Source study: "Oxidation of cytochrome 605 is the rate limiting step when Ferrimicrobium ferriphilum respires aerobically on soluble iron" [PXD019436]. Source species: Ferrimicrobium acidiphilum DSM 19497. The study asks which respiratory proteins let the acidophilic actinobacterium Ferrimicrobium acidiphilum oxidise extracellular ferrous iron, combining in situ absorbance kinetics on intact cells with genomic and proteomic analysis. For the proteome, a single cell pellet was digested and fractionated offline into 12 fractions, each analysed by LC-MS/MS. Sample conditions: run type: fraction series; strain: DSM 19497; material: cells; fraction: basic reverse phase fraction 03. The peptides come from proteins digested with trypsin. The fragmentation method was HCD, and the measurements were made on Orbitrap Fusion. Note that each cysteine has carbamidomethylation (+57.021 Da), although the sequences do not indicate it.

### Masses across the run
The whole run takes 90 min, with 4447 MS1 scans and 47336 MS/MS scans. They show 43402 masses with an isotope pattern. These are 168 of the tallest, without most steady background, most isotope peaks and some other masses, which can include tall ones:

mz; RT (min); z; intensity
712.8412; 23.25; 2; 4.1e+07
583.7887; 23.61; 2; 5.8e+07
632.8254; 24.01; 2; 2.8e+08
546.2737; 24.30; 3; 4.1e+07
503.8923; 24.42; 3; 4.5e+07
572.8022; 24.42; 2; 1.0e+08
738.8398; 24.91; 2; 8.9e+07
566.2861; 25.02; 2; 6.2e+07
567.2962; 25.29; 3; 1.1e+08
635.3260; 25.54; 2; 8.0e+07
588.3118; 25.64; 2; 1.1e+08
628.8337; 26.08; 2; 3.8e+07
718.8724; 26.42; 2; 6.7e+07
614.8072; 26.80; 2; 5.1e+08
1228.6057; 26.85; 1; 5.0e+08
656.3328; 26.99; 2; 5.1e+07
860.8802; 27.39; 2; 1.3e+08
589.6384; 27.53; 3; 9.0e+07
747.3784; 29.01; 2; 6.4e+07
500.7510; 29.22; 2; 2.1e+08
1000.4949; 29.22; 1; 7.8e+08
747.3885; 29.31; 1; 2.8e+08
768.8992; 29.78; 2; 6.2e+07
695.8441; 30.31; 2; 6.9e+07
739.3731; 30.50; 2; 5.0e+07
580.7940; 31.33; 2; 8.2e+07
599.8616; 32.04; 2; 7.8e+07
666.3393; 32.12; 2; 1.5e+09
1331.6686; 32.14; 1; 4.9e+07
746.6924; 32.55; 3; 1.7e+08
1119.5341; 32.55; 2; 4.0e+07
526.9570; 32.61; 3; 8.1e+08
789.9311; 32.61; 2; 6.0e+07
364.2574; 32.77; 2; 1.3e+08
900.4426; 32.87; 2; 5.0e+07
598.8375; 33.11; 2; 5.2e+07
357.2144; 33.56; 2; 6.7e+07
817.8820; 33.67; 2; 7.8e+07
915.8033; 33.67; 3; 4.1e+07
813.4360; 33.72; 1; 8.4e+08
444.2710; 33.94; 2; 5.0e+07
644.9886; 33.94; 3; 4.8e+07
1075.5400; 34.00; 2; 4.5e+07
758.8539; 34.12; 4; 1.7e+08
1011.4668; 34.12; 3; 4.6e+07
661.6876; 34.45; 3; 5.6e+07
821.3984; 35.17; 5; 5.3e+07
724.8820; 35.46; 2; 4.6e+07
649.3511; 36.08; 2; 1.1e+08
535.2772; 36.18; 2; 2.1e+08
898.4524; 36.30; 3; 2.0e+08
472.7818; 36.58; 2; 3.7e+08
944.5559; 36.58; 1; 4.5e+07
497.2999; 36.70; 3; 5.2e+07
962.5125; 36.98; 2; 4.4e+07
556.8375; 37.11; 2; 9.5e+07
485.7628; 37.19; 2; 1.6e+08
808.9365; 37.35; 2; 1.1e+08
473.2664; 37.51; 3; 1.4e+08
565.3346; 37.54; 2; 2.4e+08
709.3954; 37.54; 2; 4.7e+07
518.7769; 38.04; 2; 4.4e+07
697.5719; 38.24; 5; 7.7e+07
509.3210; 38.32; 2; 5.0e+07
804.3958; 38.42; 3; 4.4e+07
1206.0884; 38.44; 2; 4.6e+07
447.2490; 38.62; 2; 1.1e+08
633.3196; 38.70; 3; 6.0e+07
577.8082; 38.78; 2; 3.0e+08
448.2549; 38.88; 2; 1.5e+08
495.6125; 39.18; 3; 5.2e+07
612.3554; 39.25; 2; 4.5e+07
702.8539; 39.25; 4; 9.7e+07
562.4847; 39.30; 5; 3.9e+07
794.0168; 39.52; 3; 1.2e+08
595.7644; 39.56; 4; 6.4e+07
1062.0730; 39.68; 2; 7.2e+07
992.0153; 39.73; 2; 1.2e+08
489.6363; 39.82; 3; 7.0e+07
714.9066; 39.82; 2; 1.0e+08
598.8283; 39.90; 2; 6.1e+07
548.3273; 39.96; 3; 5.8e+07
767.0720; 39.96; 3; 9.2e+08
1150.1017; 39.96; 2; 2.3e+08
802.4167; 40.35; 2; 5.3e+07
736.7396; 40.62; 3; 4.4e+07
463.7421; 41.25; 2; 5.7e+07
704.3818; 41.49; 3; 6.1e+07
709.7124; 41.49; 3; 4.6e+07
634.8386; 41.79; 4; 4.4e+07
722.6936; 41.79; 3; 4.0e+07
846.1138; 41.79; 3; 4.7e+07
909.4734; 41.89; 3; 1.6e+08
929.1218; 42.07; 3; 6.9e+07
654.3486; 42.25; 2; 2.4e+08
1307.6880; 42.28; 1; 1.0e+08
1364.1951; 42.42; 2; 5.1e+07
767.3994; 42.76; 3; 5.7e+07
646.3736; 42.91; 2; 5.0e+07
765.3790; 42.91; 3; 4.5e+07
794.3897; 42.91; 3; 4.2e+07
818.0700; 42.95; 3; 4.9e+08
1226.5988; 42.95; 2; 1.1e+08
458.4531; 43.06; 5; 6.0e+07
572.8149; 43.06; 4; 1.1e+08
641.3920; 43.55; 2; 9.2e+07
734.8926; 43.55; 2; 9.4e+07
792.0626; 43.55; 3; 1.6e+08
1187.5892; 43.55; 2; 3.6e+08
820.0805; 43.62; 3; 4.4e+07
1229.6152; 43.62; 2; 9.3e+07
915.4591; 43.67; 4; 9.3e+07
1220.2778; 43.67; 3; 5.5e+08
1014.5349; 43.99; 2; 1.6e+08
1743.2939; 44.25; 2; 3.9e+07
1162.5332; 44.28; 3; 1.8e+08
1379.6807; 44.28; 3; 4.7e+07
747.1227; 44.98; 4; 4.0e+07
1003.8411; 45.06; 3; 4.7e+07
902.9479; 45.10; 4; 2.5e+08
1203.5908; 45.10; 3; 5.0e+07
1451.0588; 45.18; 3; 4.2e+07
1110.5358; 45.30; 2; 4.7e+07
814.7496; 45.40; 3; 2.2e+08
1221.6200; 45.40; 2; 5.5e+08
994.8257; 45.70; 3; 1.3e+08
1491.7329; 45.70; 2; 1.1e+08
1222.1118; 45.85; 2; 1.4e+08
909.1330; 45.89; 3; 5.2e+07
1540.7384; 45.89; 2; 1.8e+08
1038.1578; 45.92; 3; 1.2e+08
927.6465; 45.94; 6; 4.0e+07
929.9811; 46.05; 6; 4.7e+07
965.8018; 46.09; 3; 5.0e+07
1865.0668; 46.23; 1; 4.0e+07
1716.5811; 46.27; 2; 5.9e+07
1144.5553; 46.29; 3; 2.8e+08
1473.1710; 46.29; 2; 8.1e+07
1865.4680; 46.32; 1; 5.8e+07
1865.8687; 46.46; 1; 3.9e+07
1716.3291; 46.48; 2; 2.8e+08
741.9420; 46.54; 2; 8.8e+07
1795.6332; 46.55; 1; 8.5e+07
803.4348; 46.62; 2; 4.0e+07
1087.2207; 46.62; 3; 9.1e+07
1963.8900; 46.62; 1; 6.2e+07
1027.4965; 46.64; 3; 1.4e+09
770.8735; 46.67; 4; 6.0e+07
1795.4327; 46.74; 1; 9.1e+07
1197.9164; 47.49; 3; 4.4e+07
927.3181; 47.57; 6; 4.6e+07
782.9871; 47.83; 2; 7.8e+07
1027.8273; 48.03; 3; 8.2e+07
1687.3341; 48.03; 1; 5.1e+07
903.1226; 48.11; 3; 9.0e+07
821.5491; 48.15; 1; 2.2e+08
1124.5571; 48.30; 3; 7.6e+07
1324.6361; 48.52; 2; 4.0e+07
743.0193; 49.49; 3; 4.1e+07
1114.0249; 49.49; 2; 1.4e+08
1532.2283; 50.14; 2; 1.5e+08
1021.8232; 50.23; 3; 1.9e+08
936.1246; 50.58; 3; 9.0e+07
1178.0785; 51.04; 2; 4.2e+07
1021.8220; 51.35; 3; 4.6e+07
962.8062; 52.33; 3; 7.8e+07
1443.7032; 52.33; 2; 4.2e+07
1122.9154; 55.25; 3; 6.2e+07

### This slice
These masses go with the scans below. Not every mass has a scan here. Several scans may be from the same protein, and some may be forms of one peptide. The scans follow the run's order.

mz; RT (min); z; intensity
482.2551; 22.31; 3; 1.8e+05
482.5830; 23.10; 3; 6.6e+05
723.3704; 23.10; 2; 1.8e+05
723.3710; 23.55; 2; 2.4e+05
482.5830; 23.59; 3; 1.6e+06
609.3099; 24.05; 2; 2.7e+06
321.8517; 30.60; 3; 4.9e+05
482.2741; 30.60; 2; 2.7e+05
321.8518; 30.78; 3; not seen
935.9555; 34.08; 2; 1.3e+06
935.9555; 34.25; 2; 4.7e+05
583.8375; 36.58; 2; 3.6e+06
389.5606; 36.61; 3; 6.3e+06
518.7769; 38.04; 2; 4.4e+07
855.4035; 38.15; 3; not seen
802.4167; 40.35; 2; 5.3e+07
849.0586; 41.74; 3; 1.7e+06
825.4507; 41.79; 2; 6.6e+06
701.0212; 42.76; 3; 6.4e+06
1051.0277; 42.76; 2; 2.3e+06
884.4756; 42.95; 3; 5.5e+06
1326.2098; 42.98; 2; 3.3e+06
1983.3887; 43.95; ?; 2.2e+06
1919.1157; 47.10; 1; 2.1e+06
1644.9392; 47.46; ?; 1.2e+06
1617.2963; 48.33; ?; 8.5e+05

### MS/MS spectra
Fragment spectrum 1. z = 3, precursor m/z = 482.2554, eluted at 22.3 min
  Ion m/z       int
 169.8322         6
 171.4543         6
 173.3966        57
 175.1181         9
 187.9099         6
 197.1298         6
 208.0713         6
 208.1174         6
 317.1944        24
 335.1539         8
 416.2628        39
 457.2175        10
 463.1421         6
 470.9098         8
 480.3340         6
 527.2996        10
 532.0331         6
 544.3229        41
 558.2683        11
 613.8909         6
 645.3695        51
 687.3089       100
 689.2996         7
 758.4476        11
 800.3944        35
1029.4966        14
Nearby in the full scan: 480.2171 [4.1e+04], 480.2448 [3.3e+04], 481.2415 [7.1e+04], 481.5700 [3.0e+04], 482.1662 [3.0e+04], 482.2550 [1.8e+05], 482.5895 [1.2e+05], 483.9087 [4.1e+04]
Explained peaks:
175.12,y1
317.19,y3
416.26,y4
544.32,y5
645.37,y6
758.45,y7
457.22,b4
558.27,b5
687.31,b6
800.39,b7
1029.50,b9
527.30,y5-17
335.15,b6-18(2+)
Top candidate: ARNDTEITQVAAR
Reliability: firm, 99%

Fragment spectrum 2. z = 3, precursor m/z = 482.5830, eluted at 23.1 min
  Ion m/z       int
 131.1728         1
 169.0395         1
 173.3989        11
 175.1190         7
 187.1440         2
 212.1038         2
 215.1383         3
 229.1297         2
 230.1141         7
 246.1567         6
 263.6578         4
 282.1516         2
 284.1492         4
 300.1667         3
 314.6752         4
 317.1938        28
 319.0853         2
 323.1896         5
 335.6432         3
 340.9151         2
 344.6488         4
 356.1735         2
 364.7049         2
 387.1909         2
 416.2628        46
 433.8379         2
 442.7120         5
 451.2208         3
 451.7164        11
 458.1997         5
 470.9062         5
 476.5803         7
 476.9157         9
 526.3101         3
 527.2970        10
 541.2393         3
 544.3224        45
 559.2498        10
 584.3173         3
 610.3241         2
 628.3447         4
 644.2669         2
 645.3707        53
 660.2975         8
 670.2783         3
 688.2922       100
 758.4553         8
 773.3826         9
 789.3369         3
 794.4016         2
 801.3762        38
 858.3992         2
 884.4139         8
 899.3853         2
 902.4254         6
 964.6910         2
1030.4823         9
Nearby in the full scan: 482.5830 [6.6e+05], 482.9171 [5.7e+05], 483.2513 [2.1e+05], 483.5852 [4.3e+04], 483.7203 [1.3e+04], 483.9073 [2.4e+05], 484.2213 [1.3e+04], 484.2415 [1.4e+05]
Against scan 1, this peptide measures about 0.98 Da heavier. Recurring here: scan 1's y1, y3, y4, y5, y6 and y7. Moved by the same mass: that scan's b4 to 458.20, b5 to 559.25, b6 to 688.29, b7 to 801.38, b9 to 1030.48.
Explained peaks:
175.12,y1
246.16,y2
317.19,y3
416.26,y4
544.32,y5
645.37,y6
323.19,y6(2+)
758.46,y7
458.20,b4
559.25,b5
688.29,b6
344.65,b6(2+)
801.38,b7
902.43,b8
451.72,b8(2+)
1030.48,b9
229.13,y2-17
300.17,y3-17
527.30,y5-17
628.34,y6-17
314.68,y6-17(2+)
541.24,b5-18
670.28,b6-18
335.64,b6-18(2+)
884.41,b8-18
442.71,b8-18(2+)
660.30,a6
773.38,a7
476.58,p-18(3+)
187.14,internal IT-28
212.10,internal TQ-18
215.14,internal IT
230.11,internal TQ
476.92,p-18(3+) isotope
Top candidate: ARN(deam)DTEITQVAAR
Reliability: good, 90%

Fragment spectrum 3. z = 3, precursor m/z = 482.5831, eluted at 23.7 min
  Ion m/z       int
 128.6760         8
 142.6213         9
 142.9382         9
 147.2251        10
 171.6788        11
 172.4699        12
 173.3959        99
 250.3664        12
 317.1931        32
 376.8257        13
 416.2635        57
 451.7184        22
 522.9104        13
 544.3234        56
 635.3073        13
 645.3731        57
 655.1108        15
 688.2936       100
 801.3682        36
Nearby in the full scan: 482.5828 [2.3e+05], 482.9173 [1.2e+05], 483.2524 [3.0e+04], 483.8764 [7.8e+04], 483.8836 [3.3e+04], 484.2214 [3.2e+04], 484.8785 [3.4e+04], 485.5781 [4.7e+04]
Same precursor as scan 2. Recurring here: scan 2's b6, b7, b8(2+), y3, y4, y5 and y6.
Explained peaks:
317.19,y3
416.26,y4
544.32,y5
645.37,y6
688.29,b6
801.37,b7
451.72,b8(2+)
Top candidate: ARN(deam)DTEITQVAAR
Reliability: good, 85%

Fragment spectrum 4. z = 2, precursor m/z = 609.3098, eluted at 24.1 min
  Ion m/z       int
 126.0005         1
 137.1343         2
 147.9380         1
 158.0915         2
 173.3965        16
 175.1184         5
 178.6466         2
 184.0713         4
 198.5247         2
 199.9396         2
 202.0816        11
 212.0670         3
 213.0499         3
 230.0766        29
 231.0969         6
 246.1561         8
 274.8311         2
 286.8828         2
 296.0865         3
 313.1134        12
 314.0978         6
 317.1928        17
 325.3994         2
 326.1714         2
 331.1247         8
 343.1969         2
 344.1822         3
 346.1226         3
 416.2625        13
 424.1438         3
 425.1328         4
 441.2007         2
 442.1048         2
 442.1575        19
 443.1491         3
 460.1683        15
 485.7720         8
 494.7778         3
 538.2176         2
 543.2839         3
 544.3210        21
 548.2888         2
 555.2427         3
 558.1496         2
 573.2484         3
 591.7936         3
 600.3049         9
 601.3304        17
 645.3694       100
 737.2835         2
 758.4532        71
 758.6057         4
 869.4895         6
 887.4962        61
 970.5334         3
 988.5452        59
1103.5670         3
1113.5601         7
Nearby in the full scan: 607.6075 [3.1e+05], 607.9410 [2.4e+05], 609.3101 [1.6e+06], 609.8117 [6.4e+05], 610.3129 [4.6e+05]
Compared with scan 1, this peptide measures about 227.14 Da lighter. Recurring here: scan 1's y1, y3, y4, y5, y6 and y7. Moved by the same mass: scan 1's b4 to 230.08 (b2 here), b5 to 331.12 (b3 here), b6 to 460.17 (b4 here), b7 to 573.25 (b5 here).
Explained peaks:
175.12,y1
246.16,y2
317.19,y3
416.26,y4
544.32,y5
645.37,y6
758.45,y7
887.50,y8
988.55,y9
494.78,y9(2+)
1103.57,y10
230.08,b2
331.12,b3
460.17,b4
573.25,b5
158.09,y1-17
869.49,y8-18
970.53,y9-18
485.77,y9-18(2+)
543.28,y10-18(2+)
212.07,b2-18
213.05,b2-17
313.11,b3-18
314.10,b3-17
442.16,b4-18
555.24,b5-18
202.08,a2
600.30,p-18(2+)
231.10,internal TE
326.17,internal TEI-18
343.20,internal ITQ
344.18,internal TEI
346.12,internal DTE
Top candidate: NDTEITQVAAR
Reliability: firm, 99%

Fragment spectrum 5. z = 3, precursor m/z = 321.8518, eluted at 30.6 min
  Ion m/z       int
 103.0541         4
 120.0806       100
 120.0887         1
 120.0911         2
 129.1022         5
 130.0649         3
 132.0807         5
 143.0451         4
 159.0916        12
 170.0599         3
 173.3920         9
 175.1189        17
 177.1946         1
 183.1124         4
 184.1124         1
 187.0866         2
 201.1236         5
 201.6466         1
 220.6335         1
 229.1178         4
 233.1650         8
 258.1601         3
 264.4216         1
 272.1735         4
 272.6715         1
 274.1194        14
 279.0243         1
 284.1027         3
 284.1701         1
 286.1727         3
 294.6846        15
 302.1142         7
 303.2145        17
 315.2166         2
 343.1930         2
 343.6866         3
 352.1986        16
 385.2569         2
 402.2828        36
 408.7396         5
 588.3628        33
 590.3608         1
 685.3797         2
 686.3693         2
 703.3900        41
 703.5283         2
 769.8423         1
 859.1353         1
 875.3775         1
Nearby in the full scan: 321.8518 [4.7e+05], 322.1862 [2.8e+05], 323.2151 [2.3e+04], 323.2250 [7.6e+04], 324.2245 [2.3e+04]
Explained peaks:
175.12,y1
303.21,y2
402.28,y3
201.65,y3(2+)
588.36,y4
294.68,y4(2+)
703.39,y5
352.20,y5(2+)
408.74,y6(2+)
385.26,y3-17
286.17,y4-17(2+)
685.38,y5-18
686.37,y5-17
343.19,y5-18(2+)
343.69,y5-17(2+)
233.17,a2
201.12,internal ID-28
229.12,internal ID
274.12,internal DW-28
302.11,internal DW
120.08,imm. F
159.09,imm. W
Top candidate: FIDWVKR
Reliability: firm, 99%

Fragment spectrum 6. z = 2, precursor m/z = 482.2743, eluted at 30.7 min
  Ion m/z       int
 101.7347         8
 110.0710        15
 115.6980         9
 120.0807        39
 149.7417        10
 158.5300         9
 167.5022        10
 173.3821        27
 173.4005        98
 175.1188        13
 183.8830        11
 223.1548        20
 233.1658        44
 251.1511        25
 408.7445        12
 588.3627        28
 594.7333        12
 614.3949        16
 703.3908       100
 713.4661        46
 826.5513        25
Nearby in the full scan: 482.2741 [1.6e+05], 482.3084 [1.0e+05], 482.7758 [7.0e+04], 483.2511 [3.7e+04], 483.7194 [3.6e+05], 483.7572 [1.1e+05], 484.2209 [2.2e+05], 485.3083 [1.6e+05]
Same neutral mass as scan 5, at another charge and at about the same time. The peaks in common include that scan's y1, y4, y5 and y6(2+).
Explained peaks:
175.12,y1
588.36,y4
703.39,y5
408.74,y6(2+)
233.17,a2
120.08,imm. F
Top candidate: FIDWVKR
Reliability: good, 95%

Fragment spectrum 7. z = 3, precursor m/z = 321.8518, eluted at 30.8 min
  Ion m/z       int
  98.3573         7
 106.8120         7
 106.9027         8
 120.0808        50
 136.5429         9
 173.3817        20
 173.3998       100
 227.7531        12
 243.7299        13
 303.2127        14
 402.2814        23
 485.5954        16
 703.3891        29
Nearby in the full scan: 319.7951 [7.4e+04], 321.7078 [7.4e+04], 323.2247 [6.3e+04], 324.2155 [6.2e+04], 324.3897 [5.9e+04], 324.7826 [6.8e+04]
Same precursor as scan 5 and at about the same time. Shared peaks include that scan's y2, y3 and y5.
Explained peaks:
303.21,y2
402.28,y3
703.39,y5
120.08,imm. F
Top candidate: FIDWVKR
Reliability: good, 95%

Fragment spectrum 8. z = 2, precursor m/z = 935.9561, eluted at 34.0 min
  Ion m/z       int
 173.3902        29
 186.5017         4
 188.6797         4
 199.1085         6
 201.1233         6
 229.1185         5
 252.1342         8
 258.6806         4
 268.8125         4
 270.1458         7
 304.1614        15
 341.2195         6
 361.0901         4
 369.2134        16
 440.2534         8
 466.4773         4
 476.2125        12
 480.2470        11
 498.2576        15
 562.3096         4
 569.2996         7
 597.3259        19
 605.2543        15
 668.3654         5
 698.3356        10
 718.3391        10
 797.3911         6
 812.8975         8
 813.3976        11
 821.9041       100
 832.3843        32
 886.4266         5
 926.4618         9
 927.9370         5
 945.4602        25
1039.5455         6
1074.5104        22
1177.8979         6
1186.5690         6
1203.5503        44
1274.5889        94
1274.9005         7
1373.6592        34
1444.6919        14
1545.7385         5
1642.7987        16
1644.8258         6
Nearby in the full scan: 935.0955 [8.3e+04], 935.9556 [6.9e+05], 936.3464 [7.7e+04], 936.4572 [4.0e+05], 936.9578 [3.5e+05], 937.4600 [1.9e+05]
Explained peaks:
304.16,y2
476.21,y4
605.25,y5
718.34,y6
832.38,y7
945.46,y8
1074.51,y9
1203.55,y10
1274.59,y11
1373.66,y12
1444.69,y13
1545.74,y14
1642.80,y15
821.90,y15(2+)
886.43,y16(2+)
229.12,b2
498.26,b5
597.33,b6
668.37,b7
926.46,b9
1039.55,b10
812.90,y15-18(2+)
813.40,y15-17(2+)
480.25,b5-18
201.12,a2
199.11,internal PT
252.13,internal PTA-18
270.15,internal PTA
341.22,internal INI
369.21,internal PTAV
440.25,internal PTAVA
Top candidate: VEPTAVAEEINIEGDQ(deam)R
Reliability: firm, 99%

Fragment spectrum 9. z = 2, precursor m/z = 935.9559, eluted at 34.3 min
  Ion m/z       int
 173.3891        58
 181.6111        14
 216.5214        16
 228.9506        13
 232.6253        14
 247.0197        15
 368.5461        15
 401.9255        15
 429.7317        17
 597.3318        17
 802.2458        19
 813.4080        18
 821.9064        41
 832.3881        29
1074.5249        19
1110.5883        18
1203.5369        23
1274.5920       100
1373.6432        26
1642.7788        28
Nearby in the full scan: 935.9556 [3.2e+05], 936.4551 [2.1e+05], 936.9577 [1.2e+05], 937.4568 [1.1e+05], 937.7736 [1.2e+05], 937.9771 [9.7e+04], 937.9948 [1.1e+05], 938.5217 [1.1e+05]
The same precursor as scan 8 and at about the same time. The peaks in common include that scan's b6, y7, y9, y10, y11, y12, y15 and y15(2+).
Explained peaks:
832.39,y7
1074.52,y9
1203.54,y10
1274.59,y11
1373.64,y12
1642.78,y15
821.91,y15(2+)
597.33,b6
Top candidate: VEPTAVAEEINIEGDQ(deam)R
Reliability: tentative, 50%
Alternative assignments: VEPTAVAEEIN(deam)IEGDQR - speculative, 35%
These differ only in where the modification sits.

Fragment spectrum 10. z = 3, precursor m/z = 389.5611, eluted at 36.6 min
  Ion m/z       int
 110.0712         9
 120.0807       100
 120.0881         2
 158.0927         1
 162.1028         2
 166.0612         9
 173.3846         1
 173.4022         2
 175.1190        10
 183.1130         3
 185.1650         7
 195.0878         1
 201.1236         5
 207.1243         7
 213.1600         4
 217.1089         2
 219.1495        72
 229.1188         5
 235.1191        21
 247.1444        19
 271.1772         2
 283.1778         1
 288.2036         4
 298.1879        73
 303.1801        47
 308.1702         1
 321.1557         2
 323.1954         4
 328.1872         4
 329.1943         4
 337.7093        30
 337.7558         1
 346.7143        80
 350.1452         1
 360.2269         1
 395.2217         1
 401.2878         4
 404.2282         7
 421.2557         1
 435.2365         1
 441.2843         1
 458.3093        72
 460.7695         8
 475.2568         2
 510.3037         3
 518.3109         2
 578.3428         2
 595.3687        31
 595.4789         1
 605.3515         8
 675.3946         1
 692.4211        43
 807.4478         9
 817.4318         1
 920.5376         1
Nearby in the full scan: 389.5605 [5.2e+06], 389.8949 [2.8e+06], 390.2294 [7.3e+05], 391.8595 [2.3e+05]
Explained peaks:
175.12,y1
288.20,y2
401.29,y3
458.31,y4
595.37,y5
298.19,y5(2+)
692.42,y6
346.71,y6(2+)
807.45,y7
404.23,y7(2+)
920.54,y8
460.77,y8(2+)
510.30,y9(2+)
247.14,b2
360.23,b3
475.26,b4
158.09,y1-17
271.18,y2-17
441.28,y4-17
578.34,y5-17
675.39,y6-17
395.22,y7-18(2+)
219.15,a2
185.17,internal VL-28
195.09,internal HG
201.12,internal LD-28
207.12,internal PH-28
213.16,internal VL
229.12,internal LD
235.12,internal PH
308.17,internal HGL
328.19,internal VLD
350.15,internal DPH
421.26,internal HGLL
518.31,internal PHGLL
110.07,imm. H
120.08,imm. F
Top candidate: FVLDPHGLLR
Reliability: firm, 99%

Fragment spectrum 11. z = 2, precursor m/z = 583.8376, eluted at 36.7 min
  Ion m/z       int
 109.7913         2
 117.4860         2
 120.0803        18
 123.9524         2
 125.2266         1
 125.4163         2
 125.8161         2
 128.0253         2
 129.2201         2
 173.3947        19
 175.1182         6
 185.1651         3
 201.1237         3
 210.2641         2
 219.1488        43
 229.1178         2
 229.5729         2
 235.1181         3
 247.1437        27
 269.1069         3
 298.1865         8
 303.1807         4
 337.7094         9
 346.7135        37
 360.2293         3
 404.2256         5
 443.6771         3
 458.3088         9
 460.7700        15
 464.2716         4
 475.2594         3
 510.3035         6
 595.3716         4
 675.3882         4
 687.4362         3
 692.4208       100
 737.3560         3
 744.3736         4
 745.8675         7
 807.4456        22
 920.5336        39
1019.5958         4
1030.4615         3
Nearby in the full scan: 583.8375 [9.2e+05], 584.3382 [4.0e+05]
The same neutral mass as scan 10, in a different charge state and at about the same time. Shared peaks include scan 10's y5(2+), y6, y6(2+), y7, y7(2+), y8, y8(2+) and y9(2+).
Explained peaks:
175.12,y1
458.31,y4
595.37,y5
298.19,y5(2+)
692.42,y6
346.71,y6(2+)
807.45,y7
404.23,y7(2+)
920.53,y8
460.77,y8(2+)
1019.60,y9
510.30,y9(2+)
247.14,b2
360.23,b3
475.26,b4
675.39,y6-17
219.15,a2
201.12,internal LD-28
229.12,internal LD
235.12,internal PH
120.08,imm. F
Top candidate: FVLDPHGLLR
Reliability: firm, 99%

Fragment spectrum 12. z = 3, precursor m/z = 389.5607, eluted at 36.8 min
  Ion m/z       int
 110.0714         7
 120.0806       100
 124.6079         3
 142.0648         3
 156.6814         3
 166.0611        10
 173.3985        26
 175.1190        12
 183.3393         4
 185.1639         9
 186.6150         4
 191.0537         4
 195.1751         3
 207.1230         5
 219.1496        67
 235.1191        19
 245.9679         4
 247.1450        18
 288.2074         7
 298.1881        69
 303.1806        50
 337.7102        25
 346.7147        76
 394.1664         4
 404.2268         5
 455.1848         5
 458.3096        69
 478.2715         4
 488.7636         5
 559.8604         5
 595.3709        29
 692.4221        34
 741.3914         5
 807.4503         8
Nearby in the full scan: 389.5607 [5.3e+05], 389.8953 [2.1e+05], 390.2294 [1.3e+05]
The same neutral mass as scan 11, at another charge and at about the same time. Recurring here: that scan's y1, y4, y5, y5(2+), y6, y6(2+), y7 and y7(2+).
Explained peaks:
175.12,y1
288.21,y2
458.31,y4
595.37,y5
298.19,y5(2+)
692.42,y6
346.71,y6(2+)
807.45,y7
404.23,y7(2+)
247.15,b2
219.15,a2
207.12,internal PH-28
235.12,internal PH
110.07,imm. H
120.08,imm. F
Top candidate: FVLDPHGLLR
Reliability: firm, 99%

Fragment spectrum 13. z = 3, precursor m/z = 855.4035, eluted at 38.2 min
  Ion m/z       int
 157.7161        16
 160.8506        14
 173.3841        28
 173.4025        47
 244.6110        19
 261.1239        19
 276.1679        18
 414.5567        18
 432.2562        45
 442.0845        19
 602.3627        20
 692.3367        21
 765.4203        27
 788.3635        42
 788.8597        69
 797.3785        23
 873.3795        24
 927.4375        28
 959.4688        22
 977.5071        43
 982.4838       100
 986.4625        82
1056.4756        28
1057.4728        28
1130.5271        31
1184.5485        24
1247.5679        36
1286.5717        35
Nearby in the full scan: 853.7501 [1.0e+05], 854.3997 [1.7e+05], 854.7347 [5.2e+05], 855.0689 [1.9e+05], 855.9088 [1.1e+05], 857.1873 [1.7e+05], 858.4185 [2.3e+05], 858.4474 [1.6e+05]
Explained peaks:
276.17,y2
432.26,y4
602.36,y6
765.42,y7
982.48,y9
788.36,y13(2+)
873.38,b8
986.46,b9
1130.53,y20-17(2+)
261.12,internal PY
788.86,y13(2+) isotope
Top candidate: FHSVSGEELPYWM(ox)GCYGIGVTR isolated at M+3
Reliability: fair, 80%
Alternative assignments: FHSVSGEELPYW(ox)MGCYGIGVTR isolated at M+3 - speculative, 10%
These differ only in where the modification sits.

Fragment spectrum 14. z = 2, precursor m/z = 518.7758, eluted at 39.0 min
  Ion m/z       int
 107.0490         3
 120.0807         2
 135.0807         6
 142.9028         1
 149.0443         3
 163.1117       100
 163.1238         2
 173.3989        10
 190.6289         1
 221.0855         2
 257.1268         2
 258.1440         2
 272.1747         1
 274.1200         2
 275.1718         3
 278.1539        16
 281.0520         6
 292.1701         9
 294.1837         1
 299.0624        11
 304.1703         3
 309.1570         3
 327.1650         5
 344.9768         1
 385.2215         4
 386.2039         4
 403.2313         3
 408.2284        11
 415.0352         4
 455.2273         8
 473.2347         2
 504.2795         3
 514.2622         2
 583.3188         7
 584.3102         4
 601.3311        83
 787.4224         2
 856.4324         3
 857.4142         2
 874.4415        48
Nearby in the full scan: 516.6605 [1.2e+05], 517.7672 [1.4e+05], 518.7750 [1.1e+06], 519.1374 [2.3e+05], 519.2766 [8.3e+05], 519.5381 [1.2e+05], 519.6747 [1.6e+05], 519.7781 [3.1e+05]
Explained peaks: nothing assigned
Top candidate: no reliable match

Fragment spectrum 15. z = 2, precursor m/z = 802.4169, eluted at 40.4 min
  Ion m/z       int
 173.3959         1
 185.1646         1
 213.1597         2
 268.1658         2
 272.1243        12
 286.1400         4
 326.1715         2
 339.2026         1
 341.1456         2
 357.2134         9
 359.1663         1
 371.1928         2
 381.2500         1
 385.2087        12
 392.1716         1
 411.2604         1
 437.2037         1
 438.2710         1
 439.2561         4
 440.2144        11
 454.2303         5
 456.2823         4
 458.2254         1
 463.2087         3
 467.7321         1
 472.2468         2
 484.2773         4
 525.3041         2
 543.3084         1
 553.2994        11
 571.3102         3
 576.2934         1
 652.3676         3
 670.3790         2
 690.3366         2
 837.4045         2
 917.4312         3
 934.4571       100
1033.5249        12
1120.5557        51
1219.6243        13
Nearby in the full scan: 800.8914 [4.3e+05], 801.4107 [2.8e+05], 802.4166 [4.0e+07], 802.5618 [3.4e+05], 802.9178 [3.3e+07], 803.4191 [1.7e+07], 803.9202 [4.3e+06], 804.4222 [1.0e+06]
Explained peaks:
392.17,y3
463.21,y4
576.29,y5
690.34,y6
837.40,y7
934.46,y8
467.73,y8(2+)
1033.52,y9
1120.56,y10
1219.62,y11
272.12,b3
385.21,b4
484.28,b5
571.31,b6
670.38,b7
917.43,y8-17
553.30,b6-18
652.37,b7-18
357.21,a4
456.28,a5
185.16,internal LV-28
213.16,internal LV
286.14,internal GDL
Top candidate: VGDLVSVPFNIACGR
Reliability: firm, 99%

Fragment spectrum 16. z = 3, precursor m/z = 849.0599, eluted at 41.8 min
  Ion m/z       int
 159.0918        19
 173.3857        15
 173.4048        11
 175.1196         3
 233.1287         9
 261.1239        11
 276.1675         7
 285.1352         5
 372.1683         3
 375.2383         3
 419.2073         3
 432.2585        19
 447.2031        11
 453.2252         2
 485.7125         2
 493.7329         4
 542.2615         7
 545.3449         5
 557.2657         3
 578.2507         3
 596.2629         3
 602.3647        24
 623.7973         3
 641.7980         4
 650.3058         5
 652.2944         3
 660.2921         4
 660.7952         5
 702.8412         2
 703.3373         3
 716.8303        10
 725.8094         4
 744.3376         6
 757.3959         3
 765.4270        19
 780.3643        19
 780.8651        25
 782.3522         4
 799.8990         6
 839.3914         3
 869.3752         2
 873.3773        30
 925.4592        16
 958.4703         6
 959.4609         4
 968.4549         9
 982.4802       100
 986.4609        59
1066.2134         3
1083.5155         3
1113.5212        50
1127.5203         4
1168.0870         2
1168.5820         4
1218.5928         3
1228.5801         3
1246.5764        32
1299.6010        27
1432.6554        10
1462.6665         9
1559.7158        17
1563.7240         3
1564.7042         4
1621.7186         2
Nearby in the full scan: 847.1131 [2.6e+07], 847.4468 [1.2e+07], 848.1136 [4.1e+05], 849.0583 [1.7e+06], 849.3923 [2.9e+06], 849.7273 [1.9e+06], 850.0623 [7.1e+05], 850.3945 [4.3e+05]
Explained peaks:
175.12,y1
276.17,y2
375.24,y3
432.26,y4
545.34,y5
602.36,y6
765.43,y7
925.46,y8
982.48,y9
1113.52,y10
557.27,y10(2+)
1299.60,y11
650.31,y11(2+)
1462.67,y12
1559.72,y13
780.36,y13(2+)
285.14,b2
372.17,b3
744.34,b7
873.38,b8
986.46,b9
493.73,b9(2+)
1083.52,b10
542.26,b10(2+)
1246.58,b11
623.80,b11(2+)
1432.66,b12
716.83,b12(2+)
782.35,b13(2+)
641.80,y11-17(2+)
453.23,b4-18
968.45,b9-18
958.47,a9
233.13,internal PY-28
261.12,internal PY
447.20,internal PYW
159.09,imm. W
780.87,y13(2+) isotope
Top candidate: FHSVSGEELPYWMGCYGIGVTR
Reliability: firm, 99%

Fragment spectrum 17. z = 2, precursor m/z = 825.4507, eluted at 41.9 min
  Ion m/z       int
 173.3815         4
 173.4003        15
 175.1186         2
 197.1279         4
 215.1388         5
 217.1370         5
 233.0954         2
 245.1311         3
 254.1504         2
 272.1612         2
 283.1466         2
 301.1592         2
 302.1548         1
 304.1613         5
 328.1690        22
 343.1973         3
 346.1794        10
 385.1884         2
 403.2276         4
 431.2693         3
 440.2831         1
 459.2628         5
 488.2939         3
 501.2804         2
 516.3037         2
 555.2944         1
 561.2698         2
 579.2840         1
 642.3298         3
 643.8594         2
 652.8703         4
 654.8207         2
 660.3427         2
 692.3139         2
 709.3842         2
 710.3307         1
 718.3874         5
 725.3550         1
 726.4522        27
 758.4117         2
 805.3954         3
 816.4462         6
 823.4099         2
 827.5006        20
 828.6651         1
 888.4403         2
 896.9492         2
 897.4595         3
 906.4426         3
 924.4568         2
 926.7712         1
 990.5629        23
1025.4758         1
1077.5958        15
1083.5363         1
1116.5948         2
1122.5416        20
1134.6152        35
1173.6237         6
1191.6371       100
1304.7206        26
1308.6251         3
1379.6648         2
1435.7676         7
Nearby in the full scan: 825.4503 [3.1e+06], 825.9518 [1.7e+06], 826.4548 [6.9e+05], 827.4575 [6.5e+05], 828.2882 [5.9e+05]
Explained peaks:
175.12,y1
304.16,y2
403.23,y3
726.45,y6
827.50,y7
990.56,y8
1077.60,y9
1134.62,y10
1191.64,y11
1304.72,y12
652.87,y12(2+)
1435.77,y13
718.39,y13(2+)
215.14,b2
346.18,b3
459.26,b4
660.34,b7
823.41,b8
924.46,b9
1173.62,y11-18
643.86,y12-18(2+)
709.38,y13-18(2+)
197.13,b2-18
328.17,b3-18
555.29,b6-18
642.33,b7-18
805.40,b8-18
906.44,b9-18
431.27,a4
816.45,p-18(2+)
217.14,internal ML-28
233.10,internal TM
245.13,internal ML
302.15,internal MLG
Top candidate: LTMLGGSYTPLLVER
Reliability: firm, 99%

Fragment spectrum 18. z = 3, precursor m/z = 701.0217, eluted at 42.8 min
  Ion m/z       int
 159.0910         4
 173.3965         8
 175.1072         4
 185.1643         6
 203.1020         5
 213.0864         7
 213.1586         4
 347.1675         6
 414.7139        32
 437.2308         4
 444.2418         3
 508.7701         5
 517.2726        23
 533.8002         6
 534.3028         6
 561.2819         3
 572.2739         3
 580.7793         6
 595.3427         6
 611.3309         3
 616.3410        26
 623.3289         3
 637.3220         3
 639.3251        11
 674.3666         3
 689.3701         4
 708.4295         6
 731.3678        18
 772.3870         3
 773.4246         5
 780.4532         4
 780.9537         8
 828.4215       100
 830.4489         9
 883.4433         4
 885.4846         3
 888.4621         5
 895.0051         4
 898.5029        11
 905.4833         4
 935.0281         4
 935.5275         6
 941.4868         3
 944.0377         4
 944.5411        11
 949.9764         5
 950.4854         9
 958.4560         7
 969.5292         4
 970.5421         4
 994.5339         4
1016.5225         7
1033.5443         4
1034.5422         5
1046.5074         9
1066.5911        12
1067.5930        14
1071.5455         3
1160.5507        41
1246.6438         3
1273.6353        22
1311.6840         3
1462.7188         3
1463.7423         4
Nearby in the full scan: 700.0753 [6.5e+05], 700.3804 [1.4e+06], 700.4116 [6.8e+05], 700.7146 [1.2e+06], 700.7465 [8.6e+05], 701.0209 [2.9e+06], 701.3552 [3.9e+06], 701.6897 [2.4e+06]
Explained peaks:
347.17,y3
517.27,y5
616.34,y6
731.37,y7
828.42,y8
414.71,y8(2+)
1462.72,y13
949.98,y16(2+)
203.10,b2
639.33,b5
883.44,b7
1046.51,b8
1160.55,b9
580.78,b9(2+)
1273.64,b10
637.32,b10(2+)
175.11,a2
611.33,a5
213.09,internal PD
437.23,internal WLH
159.09,imm. W
950.49,y16(2+) isotope
Top candidate: TTWLHPFYNLPDVGIGDR
Reliability: firm, 99%

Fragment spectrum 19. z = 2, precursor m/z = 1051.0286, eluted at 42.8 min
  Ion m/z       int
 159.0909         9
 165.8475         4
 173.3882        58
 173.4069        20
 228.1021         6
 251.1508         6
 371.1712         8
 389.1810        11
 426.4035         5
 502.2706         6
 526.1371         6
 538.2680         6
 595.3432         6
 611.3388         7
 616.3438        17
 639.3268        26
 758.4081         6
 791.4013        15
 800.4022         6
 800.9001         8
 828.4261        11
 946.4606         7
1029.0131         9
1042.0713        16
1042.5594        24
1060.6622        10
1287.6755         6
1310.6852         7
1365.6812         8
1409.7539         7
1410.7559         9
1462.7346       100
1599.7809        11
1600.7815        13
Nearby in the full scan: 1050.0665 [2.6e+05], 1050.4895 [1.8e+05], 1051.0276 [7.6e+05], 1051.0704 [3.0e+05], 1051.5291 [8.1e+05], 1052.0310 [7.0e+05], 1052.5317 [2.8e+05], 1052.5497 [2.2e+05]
The same neutral mass as scan 18, at another charge and at about the same time. The peaks in common include scan 18's b5, y6, y8 and y13.
Explained peaks:
616.34,y6
828.43,y8
1365.68,y12
1462.73,y13
1599.78,y14
800.40,y14(2+)
389.18,b3
502.27,b4
639.33,b5
791.40,y14-18(2+)
371.17,b3-18
251.15,internal LH
538.27,internal FYNL
159.09,imm. W
800.90,y14(2+) isotope
1600.78,y14 isotope
Top candidate: TTWLHPFYNLPDVGIGDR
Reliability: good, 90%

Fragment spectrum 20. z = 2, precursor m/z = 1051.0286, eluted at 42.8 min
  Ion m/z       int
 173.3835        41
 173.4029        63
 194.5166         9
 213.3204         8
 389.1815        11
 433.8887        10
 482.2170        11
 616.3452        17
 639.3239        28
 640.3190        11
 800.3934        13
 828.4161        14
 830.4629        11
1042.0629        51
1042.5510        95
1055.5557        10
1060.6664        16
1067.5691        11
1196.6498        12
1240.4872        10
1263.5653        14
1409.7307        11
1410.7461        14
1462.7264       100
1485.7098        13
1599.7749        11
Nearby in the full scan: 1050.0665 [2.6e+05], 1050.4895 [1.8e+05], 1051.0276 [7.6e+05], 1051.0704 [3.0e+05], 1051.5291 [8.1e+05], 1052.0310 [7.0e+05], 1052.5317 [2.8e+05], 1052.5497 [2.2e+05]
Same precursor as scan 19 and at about the same time. Recurring here: that scan's b3, b5, y6, y8, y13, y14 and y14(2+).
Explained peaks:
616.35,y6
828.42,y8
1055.56,y10
1462.73,y13
1599.77,y14
800.39,y14(2+)
389.18,b3
639.32,b5
1485.71,b12
Top candidate: TTWLHPFYNLPDVGIGDR
Reliability: good, 90%

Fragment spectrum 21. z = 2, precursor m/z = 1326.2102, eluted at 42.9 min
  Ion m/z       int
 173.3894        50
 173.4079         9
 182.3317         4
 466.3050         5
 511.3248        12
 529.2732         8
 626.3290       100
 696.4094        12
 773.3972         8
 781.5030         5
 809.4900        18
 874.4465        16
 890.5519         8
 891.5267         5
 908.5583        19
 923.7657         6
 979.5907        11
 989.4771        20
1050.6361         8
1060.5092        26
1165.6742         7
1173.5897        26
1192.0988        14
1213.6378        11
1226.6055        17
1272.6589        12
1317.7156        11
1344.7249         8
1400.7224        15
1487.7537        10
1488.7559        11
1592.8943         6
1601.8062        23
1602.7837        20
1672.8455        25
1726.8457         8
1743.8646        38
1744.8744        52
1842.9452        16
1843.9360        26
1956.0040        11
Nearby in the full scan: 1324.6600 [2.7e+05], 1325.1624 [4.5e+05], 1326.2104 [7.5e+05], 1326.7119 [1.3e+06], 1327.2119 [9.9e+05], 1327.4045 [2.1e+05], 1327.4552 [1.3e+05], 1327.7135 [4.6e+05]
Explained peaks:
529.27,y4
626.33,y5
773.40,y6
874.45,y7
989.48,y8
1060.51,y9
1173.59,y10
1272.66,y11
1400.72,y13
1487.75,y14
1601.81,y15
1672.85,y16
1743.86,y17
1842.95,y18
1956.00,y19
511.32,b5
696.41,b8
809.49,b9
908.56,b10
979.59,b11
1050.64,b12
1726.85,y17-17
890.55,b10-18
891.53,b10-17
1317.72,p-17(2+)
1488.76,y14 isotope
1744.87,y17 isotope
1843.94,y18 isotope
Top candidate: LLQGVGGALVAANSGAVIADTFPPEQR
Reliability: firm, 99%

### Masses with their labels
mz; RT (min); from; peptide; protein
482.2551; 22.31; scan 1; ARNDTEITQVAAR; eno
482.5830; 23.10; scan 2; ARN(deam)DTEITQVAAR; eno
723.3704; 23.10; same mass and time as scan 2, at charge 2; ARN(deam)DTEITQVAAR; eno
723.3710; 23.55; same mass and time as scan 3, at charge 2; ARN(deam)DTEITQVAAR; eno
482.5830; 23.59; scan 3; ARN(deam)DTEITQVAAR; eno
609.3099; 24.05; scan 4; NDTEITQVAAR; eno
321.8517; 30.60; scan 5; FIDWVKR; eno
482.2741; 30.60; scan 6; FIDWVKR; eno
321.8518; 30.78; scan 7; FIDWVKR; eno
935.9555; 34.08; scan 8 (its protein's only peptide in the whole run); VEPTAVAEEINIEGDQ(deam)R; Uncharacterized protein (A0A0D8FUC5) (rests on one peptide)
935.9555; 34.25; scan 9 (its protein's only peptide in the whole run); VEPTAVAEEINIEGDQ(deam)R (site uncertain); Uncharacterized protein (A0A0D8FUC5) (rests on one peptide)
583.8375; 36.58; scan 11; FVLDPHGLLR; fdhA
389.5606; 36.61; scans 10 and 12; FVLDPHGLLR; fdhA
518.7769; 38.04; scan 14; no label; -
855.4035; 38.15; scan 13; FHSVSGEELPYWM(ox)GCYGIGVTR isolated at M+3 (site uncertain); proS
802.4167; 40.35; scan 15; VGDLVSVPFNIACGR; fdhA
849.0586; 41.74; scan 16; FHSVSGEELPYWMGCYGIGVTR; proS
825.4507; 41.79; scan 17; LTMLGGSYTPLLVER; Uncharacterized protein (A0A0D8FUC7)
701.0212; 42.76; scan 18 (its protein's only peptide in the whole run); TTWLHPFYNLPDVGIGDR; Sortase family protein (A0A0D8FPY8) (rests on one peptide)
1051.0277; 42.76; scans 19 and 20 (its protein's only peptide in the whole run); TTWLHPFYNLPDVGIGDR; Sortase family protein (A0A0D8FPY8) (rests on one peptide)
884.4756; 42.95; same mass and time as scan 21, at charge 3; LLQGVGGALVAANSGAVIADTFPPEQR; qacA1
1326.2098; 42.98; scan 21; LLQGVGGALVAANSGAVIADTFPPEQR; qacA1
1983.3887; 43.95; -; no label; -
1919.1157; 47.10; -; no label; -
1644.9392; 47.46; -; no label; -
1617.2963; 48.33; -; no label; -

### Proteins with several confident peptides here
- Scans 1, 2, 3, 4, 5, 6 and 7: 3 peptides of Enolase (eno, A0A0D8FVC8). These scans cover residues 2-14 and 420-426 of its 428 residues.
- Scans 10, 11, 12 and 15: 2 peptides of Glutathione-independent formaldehyde dehydrogenase (fdhA, A0A0D8FW21). These scans cover residues 95-109 and 395-404 of its 405 residues.